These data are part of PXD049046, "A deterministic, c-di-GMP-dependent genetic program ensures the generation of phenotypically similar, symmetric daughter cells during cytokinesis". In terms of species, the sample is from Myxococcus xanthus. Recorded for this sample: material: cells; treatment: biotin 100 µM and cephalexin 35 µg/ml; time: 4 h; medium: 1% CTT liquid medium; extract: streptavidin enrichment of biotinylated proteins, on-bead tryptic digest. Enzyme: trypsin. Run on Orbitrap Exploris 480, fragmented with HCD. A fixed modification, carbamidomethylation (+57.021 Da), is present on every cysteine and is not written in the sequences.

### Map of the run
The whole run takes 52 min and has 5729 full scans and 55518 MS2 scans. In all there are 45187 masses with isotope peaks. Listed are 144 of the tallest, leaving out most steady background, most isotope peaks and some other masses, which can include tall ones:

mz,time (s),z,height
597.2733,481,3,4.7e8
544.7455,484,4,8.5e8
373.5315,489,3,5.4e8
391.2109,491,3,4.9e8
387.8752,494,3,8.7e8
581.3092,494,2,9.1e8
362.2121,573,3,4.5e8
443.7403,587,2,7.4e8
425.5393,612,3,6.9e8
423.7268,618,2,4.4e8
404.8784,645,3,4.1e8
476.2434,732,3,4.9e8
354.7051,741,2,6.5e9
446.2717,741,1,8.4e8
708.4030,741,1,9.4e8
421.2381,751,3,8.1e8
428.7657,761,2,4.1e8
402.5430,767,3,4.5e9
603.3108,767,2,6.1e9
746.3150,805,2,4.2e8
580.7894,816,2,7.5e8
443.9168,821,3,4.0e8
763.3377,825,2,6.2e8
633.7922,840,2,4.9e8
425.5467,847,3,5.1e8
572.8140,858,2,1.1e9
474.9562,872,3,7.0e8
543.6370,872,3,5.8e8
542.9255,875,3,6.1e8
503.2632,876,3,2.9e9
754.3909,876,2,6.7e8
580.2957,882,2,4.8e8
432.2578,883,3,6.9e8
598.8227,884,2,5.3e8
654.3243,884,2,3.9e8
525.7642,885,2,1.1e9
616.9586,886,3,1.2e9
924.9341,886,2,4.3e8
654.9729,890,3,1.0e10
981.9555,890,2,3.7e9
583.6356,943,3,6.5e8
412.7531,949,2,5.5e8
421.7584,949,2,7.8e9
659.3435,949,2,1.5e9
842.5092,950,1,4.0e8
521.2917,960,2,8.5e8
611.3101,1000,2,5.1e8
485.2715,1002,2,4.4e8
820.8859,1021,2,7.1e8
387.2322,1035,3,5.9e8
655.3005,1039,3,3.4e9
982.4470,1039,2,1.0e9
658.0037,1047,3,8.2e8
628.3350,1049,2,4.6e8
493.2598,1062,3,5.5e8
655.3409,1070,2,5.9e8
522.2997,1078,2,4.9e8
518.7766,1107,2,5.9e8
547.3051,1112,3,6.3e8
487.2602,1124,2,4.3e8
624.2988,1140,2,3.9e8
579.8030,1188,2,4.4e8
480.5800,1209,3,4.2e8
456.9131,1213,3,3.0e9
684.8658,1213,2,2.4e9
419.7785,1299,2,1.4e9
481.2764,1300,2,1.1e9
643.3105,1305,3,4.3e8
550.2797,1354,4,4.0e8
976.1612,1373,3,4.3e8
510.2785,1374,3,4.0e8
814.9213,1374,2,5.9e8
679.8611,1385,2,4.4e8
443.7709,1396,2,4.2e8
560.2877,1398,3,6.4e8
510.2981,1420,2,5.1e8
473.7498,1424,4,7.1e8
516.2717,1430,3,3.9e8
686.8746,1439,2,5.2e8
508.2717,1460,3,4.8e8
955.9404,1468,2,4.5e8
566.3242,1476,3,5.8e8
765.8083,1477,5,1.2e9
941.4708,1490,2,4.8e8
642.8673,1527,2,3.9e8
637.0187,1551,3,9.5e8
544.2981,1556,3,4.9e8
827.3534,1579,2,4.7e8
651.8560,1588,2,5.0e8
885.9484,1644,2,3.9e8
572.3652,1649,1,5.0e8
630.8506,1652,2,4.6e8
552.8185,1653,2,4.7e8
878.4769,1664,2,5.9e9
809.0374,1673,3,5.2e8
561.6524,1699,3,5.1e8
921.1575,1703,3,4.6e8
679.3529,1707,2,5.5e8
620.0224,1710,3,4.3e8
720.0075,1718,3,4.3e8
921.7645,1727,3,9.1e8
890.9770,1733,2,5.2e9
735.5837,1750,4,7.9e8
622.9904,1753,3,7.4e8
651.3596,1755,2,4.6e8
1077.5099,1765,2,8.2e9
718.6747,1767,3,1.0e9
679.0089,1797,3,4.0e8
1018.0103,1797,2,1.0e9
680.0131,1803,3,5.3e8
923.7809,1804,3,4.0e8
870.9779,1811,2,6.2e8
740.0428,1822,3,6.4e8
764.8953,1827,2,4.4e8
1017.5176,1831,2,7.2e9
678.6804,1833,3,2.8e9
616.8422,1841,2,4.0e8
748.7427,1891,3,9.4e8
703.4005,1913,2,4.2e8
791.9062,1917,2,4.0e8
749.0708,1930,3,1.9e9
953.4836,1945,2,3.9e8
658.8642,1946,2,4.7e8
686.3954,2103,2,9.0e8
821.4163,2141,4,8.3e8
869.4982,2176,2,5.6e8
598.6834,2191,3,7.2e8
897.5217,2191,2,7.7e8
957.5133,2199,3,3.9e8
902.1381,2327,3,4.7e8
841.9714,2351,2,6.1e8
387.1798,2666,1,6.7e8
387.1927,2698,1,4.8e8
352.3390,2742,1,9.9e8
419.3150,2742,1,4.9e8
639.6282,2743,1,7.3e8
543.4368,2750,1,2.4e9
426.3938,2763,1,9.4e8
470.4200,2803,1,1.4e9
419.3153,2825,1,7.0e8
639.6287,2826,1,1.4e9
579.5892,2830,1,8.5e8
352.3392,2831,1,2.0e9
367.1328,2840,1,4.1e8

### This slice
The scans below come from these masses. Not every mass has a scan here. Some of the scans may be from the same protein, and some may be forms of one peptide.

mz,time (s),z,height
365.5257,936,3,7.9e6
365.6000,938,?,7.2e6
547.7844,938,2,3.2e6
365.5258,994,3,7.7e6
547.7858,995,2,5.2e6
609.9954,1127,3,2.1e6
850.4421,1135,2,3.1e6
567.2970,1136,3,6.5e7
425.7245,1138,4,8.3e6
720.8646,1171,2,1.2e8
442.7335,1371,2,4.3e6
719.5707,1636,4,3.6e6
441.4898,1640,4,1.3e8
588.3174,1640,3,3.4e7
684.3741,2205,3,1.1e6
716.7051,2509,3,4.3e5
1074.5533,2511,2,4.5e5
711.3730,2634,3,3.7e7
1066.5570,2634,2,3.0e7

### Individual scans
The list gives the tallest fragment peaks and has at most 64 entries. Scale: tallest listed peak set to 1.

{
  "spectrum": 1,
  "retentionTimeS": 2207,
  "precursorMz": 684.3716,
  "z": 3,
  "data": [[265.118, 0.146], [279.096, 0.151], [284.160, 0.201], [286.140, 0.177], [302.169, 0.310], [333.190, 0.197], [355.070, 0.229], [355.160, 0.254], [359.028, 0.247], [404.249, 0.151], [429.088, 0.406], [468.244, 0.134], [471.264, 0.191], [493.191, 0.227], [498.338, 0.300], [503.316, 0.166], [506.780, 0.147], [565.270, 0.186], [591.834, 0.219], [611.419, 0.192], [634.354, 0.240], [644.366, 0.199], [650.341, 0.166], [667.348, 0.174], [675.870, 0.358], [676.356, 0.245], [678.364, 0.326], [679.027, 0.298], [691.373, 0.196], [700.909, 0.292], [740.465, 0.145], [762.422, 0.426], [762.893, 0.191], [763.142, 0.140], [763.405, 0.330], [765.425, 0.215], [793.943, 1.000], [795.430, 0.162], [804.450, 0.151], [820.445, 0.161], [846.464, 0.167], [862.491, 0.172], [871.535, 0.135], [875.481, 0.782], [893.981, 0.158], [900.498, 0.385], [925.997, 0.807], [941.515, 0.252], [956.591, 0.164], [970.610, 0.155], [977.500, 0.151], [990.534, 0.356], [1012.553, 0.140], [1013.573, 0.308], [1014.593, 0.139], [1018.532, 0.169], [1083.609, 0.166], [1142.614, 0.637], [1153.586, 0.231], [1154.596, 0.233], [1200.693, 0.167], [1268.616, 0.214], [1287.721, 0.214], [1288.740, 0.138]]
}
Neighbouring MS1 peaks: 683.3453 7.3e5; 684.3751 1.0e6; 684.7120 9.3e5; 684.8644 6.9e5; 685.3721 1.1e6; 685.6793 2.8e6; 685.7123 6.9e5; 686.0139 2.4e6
Rank 1: SLTYGELSTEVNKLANALK [99%]
Source protein: Acetyl-coenzyme A synthetase (acsA, Q1D984)
Peak labels: b3-H2O = 284.160, b3 = 302.169, y11-H2O++ = 591.834, y12++ = 644.366, precursor-H2O+++ = 678.364, y13++ = 700.909, y7-NH3 = 740.465, y14++ = 765.425, y15++ = 793.943, y8 = 871.535, y16++ = 875.481, y17++ = 925.997, y9 = 970.610, y11 = 1200.693, y12 = 1287.721
Probably mixed in: ADVAAHITGTVWK, charge 2, m/z 684.87; its peaks: b3 = 286.140, y2 = 333.190, b6 = 565.270, y6 = 691.373, y8 = 941.515, y9 = 1012.553

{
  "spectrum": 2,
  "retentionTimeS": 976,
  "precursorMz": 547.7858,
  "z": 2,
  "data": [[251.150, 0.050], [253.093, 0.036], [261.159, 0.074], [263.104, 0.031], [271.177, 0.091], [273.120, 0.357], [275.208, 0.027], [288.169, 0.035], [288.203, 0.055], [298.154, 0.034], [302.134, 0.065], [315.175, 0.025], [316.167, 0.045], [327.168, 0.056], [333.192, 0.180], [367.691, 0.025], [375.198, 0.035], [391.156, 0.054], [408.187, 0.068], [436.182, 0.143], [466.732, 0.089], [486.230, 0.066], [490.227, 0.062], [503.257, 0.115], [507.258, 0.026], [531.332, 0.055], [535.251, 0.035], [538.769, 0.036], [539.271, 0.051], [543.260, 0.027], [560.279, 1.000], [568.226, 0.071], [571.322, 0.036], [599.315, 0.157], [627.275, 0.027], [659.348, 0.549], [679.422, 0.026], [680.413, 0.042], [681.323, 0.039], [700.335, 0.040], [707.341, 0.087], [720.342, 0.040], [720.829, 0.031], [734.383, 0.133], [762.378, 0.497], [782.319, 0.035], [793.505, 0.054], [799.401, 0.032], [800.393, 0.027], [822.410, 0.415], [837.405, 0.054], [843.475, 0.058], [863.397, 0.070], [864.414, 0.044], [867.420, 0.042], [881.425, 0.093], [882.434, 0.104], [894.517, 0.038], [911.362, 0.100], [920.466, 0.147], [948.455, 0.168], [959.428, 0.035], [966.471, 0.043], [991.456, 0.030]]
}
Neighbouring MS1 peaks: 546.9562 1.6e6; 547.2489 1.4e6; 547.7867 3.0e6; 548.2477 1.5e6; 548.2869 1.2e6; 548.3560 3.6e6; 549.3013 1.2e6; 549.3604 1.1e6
Rank 1: AREELYWK [95%]
Source protein: Acetyl-coenzyme A synthetase (acsA, Q1D984)
Peak labels: y2-NH3 = 316.167, y2 = 333.192, b4 = 486.230, y7-H2O++ = 503.257, precursor-NH3++ = 539.271, a5 = 571.322, b5 = 599.315, a6 = 734.383, b6 = 762.378, y6 = 867.420, a7 = 920.466, b7 = 948.455

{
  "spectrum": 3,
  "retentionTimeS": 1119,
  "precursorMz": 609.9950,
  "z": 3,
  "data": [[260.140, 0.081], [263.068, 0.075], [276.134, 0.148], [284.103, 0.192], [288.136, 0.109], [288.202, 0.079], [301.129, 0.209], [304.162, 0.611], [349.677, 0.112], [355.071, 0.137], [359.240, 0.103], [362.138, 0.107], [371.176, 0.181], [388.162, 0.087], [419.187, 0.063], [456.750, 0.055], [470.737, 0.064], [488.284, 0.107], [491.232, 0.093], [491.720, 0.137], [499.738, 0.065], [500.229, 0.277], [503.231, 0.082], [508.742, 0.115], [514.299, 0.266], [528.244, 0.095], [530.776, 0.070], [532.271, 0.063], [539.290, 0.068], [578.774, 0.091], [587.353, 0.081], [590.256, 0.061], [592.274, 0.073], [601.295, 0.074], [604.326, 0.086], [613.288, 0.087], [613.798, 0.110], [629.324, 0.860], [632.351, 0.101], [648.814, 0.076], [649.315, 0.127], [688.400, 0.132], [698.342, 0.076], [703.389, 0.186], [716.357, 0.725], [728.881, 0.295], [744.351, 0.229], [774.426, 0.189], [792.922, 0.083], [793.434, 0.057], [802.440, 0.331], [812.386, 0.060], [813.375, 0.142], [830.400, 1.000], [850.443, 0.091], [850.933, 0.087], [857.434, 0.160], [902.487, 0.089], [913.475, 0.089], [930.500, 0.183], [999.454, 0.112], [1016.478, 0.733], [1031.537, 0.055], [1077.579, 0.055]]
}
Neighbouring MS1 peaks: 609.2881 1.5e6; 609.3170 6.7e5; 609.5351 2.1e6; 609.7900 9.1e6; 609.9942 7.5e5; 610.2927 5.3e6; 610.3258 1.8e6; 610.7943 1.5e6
Rank 1: KDKPAILFEGEPGDRR [60%]
Source protein: Acetyl-coenzyme A synthetase (acsA, Q1D984), if the peptide is right
Peak labels: precursor-NH3+++ = 604.326, y13++ = 728.881, y14++ = 792.922, y15++ = 850.443
Probably mixed in: TTWNSPLDER, charge 2, m/z 609.79; its peaks: y2 = 304.162, y3 = 419.187, y4 = 532.271, b5 = 590.256, y5 = 629.324, y6 = 716.357, y7 = 830.400, y8 = 1016.478

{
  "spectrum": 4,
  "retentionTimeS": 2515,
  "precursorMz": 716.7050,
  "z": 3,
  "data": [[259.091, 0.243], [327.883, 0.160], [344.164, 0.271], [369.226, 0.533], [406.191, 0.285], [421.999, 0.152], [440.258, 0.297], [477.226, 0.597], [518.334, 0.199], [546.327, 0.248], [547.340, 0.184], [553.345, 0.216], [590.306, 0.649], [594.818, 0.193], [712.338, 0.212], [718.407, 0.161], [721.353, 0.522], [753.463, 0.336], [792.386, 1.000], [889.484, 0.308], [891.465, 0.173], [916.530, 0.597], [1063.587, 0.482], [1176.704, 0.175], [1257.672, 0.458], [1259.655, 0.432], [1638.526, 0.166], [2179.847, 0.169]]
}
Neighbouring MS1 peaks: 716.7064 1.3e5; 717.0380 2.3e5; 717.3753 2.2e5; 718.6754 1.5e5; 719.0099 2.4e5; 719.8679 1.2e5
Rank 1: VGIYLPM[Oxidation]VPEAAVAMLACAR [90%]
Source protein: Acetyl-coenzyme A synthetase (acsA, Q1D984)
Peak labels: int PM[Oxidation]V = 344.164, y3 = 406.191, y4 = 477.226, a5 = 518.334, b5 = 546.327, y5 = 590.306, y6 = 721.353, y7 = 792.386, b8 = 889.484, y8 = 891.465, b12 = 1257.672, y12 = 1259.655

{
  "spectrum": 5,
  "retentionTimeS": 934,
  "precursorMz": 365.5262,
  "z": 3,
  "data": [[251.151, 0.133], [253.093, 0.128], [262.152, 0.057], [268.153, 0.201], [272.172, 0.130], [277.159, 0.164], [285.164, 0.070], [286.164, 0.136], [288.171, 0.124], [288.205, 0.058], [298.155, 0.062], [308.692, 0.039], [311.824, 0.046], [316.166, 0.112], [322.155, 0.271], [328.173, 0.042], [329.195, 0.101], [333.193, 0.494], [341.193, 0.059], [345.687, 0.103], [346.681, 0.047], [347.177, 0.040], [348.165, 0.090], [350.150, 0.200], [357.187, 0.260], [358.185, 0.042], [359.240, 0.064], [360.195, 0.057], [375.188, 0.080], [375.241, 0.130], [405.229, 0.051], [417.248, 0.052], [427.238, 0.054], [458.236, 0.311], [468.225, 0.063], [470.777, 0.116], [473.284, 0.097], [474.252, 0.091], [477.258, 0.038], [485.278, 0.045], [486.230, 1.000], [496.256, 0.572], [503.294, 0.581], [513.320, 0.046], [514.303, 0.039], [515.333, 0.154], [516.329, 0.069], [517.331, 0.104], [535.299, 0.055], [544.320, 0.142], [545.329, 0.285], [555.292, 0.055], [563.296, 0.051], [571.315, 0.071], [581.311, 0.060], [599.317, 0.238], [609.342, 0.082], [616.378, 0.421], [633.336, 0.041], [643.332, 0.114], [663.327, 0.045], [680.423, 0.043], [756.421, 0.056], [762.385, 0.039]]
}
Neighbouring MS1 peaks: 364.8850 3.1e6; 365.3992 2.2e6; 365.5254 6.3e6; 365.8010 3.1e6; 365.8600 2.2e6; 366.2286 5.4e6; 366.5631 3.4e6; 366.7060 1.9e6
The same neutral mass as scan 2, in a different charge state. Recurring here: that scan's b4, b5, b6 and y2.
Rank 1: AREELYWK [95%]
Source protein: Acetyl-coenzyme A synthetase (acsA, Q1D984)
Peak labels: y2-NH3 = 316.166, a3 = 329.195, y2 = 333.193, b3 = 357.187, a4 = 458.236, b4-H2O = 468.225, b4 = 486.230, y3 = 496.256, b5-H2O = 581.311, b5 = 599.317, y4 = 609.342, b6 = 762.385

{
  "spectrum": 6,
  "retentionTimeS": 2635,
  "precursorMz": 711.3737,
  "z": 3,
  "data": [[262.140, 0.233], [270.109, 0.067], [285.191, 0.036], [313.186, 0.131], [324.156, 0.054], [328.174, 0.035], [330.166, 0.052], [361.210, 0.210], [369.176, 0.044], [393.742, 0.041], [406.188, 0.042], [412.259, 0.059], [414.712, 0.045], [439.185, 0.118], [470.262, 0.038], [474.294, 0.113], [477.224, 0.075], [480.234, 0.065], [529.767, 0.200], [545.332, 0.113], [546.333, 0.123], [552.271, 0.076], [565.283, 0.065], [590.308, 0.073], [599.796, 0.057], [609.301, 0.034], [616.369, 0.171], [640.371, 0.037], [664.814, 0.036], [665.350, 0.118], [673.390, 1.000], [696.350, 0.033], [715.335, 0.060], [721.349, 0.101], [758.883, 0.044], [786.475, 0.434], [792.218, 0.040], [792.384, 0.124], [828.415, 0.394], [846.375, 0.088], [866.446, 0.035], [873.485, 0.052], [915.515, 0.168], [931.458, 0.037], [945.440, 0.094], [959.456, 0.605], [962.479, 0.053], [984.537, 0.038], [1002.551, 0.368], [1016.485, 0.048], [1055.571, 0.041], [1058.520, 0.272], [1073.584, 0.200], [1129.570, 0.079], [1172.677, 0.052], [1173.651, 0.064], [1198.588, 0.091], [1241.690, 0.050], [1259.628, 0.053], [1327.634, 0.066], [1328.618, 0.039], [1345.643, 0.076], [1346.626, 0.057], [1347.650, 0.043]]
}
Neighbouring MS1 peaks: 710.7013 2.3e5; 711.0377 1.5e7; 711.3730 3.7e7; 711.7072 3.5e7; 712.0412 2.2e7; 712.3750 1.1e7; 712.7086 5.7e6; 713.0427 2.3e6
Rank 1: LPPEDLYMVASELGAAIVDK selected as M+1 [90%]
Source protein: Uncharacterized protein (BHS09_29950, A0AAE6G802)
Peak labels: y2 = 262.140, int LGAA = 313.186, int PPE = 324.156, int SEL = 330.166, y3 = 361.210, y8++ = 393.742, int PPED = 439.185, y4 = 474.294, y5 = 545.332, y5 isotope = 546.333, b5 = 552.271, y6 = 616.369, b6 = 665.350, y7 = 673.390, int PPEDLY = 715.335, y8 = 786.475, b7 = 828.415, y9 = 915.515, a8 = 931.458, b8 = 959.456, y10-H2O = 984.537, y10 = 1002.551, y11-H2O = 1055.571, b9 = 1058.520, y11 = 1073.584, b10 = 1129.570, b11-H2O = 1198.588, b12-H2O = 1327.634, b12 = 1345.643

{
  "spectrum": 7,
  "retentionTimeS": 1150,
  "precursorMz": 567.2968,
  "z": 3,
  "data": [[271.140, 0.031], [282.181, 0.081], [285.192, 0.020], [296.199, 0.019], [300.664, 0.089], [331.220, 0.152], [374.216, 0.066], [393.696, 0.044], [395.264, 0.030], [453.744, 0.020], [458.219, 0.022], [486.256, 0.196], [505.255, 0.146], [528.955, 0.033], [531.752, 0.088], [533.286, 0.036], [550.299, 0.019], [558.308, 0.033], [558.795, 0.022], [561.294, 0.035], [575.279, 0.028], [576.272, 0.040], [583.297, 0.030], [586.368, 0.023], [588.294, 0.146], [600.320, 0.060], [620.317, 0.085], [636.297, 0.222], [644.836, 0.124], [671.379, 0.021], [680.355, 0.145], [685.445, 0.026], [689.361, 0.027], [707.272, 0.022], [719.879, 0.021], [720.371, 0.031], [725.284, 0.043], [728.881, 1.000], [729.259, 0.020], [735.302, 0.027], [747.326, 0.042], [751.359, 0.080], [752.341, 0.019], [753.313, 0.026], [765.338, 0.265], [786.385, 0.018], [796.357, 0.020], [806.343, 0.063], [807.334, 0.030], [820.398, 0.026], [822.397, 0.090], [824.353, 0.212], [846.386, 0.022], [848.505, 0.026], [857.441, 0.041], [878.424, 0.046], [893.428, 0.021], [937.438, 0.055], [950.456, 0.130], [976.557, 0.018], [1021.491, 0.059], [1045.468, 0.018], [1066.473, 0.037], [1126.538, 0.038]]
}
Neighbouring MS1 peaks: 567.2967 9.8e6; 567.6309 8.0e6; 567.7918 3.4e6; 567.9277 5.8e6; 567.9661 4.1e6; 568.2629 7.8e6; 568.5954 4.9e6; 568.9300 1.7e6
Rank 1: DKPAILFEGEPGDRR [99%]
Source protein: Acetyl-coenzyme A synthetase (acsA, Q1D984)
Peak labels: int PAI = 282.181, y5++ = 300.664, y2 = 331.220, y7++ = 393.696, int PAIL = 395.264, y8++ = 458.219, y13+++ = 486.256, y14+++ = 528.955, y9++ = 531.752, precursor-H2O+++ = 561.294, y5-NH3 = 583.297, y10++ = 588.294, y5 = 600.320, y11++ = 644.836, int PAILFE = 671.379, y12++ = 680.355, y13-H2O++ = 719.879, y13-NH3++ = 720.371, y13++ = 728.881, y7 = 786.385, y9-NH3 = 1045.468
Probably mixed in: VGNHDETAIEMMQAR, charge 3, m/z 567.93; its peaks: b3 = 271.140, y3 = 374.216, y4 = 505.255, y5 = 636.297, b7 = 753.313, y6 = 765.338, b8 = 824.353, y7 = 878.424, b9 = 937.438, b10 = 1066.473

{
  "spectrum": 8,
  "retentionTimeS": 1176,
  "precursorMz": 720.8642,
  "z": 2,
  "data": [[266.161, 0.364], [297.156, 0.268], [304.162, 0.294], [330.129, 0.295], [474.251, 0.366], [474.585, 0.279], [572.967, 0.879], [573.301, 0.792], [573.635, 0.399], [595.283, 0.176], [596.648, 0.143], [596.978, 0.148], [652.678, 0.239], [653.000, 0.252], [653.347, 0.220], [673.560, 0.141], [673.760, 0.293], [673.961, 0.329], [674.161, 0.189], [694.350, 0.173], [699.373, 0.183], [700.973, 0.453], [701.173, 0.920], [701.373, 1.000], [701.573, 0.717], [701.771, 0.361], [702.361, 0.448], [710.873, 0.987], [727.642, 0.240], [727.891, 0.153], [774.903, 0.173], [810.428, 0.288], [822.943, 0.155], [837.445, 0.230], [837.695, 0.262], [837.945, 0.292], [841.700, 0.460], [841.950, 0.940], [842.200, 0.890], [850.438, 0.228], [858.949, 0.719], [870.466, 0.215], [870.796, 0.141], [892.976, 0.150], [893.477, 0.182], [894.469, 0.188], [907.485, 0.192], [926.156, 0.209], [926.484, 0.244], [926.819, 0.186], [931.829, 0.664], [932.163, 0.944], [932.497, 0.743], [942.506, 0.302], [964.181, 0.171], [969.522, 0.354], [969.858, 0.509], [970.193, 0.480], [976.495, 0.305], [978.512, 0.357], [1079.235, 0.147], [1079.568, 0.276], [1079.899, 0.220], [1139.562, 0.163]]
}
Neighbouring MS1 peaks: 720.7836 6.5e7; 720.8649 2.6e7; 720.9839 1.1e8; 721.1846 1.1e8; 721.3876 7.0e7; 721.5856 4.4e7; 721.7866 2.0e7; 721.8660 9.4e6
Rank 1: SLTYGELSTEVNK [60%]
Source protein: Acetyl-coenzyme A synthetase (acsA, Q1D984), if the peptide is right
Peak labels: y9 = 976.495, y10 = 1139.562

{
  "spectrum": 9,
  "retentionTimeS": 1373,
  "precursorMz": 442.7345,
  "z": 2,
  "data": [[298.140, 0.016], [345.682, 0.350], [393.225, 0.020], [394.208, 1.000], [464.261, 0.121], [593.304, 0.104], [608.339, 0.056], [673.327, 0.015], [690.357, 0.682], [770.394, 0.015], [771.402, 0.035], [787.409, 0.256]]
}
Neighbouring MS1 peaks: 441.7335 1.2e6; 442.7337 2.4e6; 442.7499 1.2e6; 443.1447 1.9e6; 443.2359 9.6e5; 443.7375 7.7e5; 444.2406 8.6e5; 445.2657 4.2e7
Rank 1: PPPEAFAR [99%]
Source protein: Acetyl-coenzyme A synthetase (acsA, Q1D984)
Peak labels: int PEA = 298.140, y6++ = 345.682, y3 = 393.225, y7++ = 394.208, y4 = 464.261, y5 = 593.304, y6-NH3 = 673.327, y6 = 690.357, y7 = 787.409

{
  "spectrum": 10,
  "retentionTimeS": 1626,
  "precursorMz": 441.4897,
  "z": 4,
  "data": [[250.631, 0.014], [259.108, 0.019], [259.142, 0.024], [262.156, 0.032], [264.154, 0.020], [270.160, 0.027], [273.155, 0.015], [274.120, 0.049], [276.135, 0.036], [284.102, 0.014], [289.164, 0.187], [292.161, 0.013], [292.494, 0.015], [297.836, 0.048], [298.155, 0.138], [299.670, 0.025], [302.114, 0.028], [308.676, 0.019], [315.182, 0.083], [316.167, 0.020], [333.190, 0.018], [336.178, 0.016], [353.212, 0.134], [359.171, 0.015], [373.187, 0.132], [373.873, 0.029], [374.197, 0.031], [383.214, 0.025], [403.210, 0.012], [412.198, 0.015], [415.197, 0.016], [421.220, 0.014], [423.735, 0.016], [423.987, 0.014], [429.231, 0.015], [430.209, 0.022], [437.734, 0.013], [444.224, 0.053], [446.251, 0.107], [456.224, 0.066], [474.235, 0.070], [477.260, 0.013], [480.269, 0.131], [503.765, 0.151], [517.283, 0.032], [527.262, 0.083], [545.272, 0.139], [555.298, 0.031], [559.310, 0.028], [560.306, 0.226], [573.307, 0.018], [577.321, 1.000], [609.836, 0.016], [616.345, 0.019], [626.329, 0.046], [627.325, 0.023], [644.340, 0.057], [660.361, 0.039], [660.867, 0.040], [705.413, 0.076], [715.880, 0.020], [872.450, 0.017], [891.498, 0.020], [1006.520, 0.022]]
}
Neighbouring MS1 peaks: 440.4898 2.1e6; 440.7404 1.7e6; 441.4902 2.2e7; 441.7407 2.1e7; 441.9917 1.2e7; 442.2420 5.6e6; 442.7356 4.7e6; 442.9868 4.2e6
Rank 1: APFQTVLDWKPPHAR [99%]
Source protein: Acetyl-coenzyme A synthetase (acsA, Q1D984)
Peak labels: int DW-CO = 274.120, int FQ = 276.135, y5++ = 289.164, y7+++ = 297.836, b3-H2O = 298.155, int DW = 302.114, int WK = 315.182, b3 = 316.167, y8+++ = 336.178, y6++ = 353.212, int PFQ = 373.187, y9+++ = 373.873, y3 = 383.214, int PPHA = 403.210, int LDW = 415.197, int TVLD = 429.231, int DWK = 430.209, y7-NH3++ = 437.734, b4 = 444.224, y7++ = 446.251, int PFQT = 474.235, y4 = 480.269, y8++ = 503.765, b5-H2O = 527.262, b5 = 545.272, y9++ = 560.306, y5 = 577.321, y10++ = 609.836, a6 = 616.345, b6-H2O = 626.329, b6 = 644.340, y11++ = 660.361, y11++ isotope = 660.867, y6 = 705.413, y12-NH3++ = 715.880, b8 = 872.450, y7 = 891.498, y8 = 1006.520

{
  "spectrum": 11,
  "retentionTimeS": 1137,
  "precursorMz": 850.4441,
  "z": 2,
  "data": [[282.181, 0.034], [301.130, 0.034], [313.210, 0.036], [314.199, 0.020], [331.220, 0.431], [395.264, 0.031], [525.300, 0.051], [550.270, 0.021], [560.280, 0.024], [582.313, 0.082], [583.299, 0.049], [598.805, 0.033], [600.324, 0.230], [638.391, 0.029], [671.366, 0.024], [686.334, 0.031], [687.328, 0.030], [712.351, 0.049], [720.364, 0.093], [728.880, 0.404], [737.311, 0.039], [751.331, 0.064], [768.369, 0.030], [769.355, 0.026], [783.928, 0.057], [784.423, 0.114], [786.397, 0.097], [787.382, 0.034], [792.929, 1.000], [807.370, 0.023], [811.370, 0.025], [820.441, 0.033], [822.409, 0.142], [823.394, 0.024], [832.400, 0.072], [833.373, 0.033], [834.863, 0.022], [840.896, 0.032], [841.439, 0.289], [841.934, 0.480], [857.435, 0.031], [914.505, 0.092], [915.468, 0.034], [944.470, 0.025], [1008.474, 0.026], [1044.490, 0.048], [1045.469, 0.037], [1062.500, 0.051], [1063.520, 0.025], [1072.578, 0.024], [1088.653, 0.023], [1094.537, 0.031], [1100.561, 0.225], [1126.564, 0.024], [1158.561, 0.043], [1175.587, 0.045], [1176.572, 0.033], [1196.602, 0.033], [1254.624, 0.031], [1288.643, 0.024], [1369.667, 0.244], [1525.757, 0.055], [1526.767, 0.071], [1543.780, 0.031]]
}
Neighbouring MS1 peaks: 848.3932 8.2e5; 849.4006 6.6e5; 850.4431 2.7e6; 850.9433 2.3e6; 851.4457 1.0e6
Same neutral mass as scan 7, in a different charge state and at about the same time. The peaks in common include scan 7's y2, y5, y7 and y13++.
Rank 1: DKPAILFEGEPGDRR [99%]
Source protein: Acetyl-coenzyme A synthetase (acsA, Q1D984)
Peak labels: int PAI = 282.181, y2-H2O = 313.210, y2-NH3 = 314.199, y2 = 331.220, int PAIL = 395.264, b5 = 525.300, y5-H2O = 582.313, y5-NH3 = 583.299, y5 = 600.324, b6 = 638.391, y6-NH3 = 712.351, y13-NH3++ = 720.364, y13++ = 728.880, y7-H2O = 768.369, y7-NH3 = 769.355, y14-H2O++ = 783.928, y14-NH3++ = 784.423, y7 = 786.397, y14++ = 792.929, precursor-H2O++ = 841.439, precursor-NH3++ = 841.934, b8 = 914.505, y9-H2O = 1044.490, y9-NH3 = 1045.469, y9 = 1062.500, b10 = 1100.561, y10-NH3 = 1158.561, y10 = 1175.587, b12 = 1254.624, y11 = 1288.643, b13 = 1369.667, b14 = 1525.757, b14 isotope = 1526.767

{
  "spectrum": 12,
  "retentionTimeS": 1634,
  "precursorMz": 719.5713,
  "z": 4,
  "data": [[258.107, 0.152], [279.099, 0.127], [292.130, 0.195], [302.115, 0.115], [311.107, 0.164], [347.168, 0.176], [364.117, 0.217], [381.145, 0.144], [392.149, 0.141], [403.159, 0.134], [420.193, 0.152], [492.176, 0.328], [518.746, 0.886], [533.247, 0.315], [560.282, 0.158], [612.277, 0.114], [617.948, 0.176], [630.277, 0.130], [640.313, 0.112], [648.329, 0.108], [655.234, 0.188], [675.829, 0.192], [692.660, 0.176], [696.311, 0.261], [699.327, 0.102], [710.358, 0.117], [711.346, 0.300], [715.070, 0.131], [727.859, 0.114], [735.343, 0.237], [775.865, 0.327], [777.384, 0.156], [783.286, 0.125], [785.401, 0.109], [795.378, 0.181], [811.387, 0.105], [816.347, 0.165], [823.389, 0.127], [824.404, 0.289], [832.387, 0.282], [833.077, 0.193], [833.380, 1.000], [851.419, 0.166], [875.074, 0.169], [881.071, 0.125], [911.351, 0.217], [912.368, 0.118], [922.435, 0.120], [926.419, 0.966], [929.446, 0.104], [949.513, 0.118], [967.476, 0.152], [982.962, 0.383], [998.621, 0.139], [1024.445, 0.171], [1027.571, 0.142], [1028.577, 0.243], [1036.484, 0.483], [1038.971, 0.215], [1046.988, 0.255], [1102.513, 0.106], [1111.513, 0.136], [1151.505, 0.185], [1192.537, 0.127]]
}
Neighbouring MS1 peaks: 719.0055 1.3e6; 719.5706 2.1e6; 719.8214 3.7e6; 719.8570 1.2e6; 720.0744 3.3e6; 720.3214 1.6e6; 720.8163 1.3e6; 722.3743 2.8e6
Rank 1: SM[Oxidation]EQYQQLWDEAAKDPDKYWGDR [99%]
Source protein: Acetyl-coenzyme A synthetase (acsA, Q1D984)
Peak labels: int EQ = 258.107, int QY = 292.130, int WD = 302.115, y3 = 347.168, b3 = 364.117, b4 = 492.176, y8++ = 518.746, y4 = 533.247, y15+++ = 617.948, y10++ = 640.313, b5 = 655.234, y11++ = 675.829, y5 = 696.311, y12++ = 711.346, precursor-H2O++++ = 715.070, y13++ = 775.865, y6 = 824.404, y14++ = 833.380, y21+++ = 881.071, b7 = 911.351, y15++ = 926.419, y16++ = 982.962, b8 = 1024.445, y8 = 1036.484, y17++ = 1046.988, y18-NH3++ = 1102.513, y9 = 1151.505

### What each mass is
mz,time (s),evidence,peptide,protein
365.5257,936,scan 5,AREELYWK,acsA
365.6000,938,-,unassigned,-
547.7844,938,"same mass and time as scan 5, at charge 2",AREELYWK,acsA
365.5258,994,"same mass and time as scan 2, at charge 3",AREELYWK,acsA
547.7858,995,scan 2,AREELYWK,acsA
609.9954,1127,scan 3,KDKPAILFEGEPGDRR (uncertain),"acsA, if the peptide is right"
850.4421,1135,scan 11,DKPAILFEGEPGDRR,acsA
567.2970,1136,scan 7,DKPAILFEGEPGDRR,acsA
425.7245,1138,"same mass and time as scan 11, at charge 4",DKPAILFEGEPGDRR,acsA
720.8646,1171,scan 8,SLTYGELSTEVNK (uncertain),"acsA, if the peptide is right"
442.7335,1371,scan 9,PPPEAFAR,acsA
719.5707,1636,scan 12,SM[Oxidation]EQYQQLWDEAAKDPDKYWGDR,acsA
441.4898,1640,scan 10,APFQTVLDWKPPHAR,acsA
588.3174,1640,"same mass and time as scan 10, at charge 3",APFQTVLDWKPPHAR,acsA
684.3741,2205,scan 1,SLTYGELSTEVNKLANALK,acsA
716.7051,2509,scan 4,VGIYLPM[Oxidation]VPEAAVAMLACAR,acsA
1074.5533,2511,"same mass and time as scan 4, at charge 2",VGIYLPM[Oxidation]VPEAAVAMLACAR,acsA
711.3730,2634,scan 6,LPPEDLYMVASELGAAIVDK selected as M+1,Uncharacterized protein (A0AAE6G802)
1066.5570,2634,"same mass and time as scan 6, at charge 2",LPPEDLYMVASELGAAIVDK selected as M+1,Uncharacterized protein (A0AAE6G802)

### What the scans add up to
- Scans 1, 2, 4, 5, 7, 9, 10, 11 and 12: 7 peptides of Acetyl-coenzyme A synthetase (acsA, Q1D984). These scans cover residues 26-33, 39-84, 107-140 and 150-169 of its 658 residues. Scans 3 and 8 may belong here too.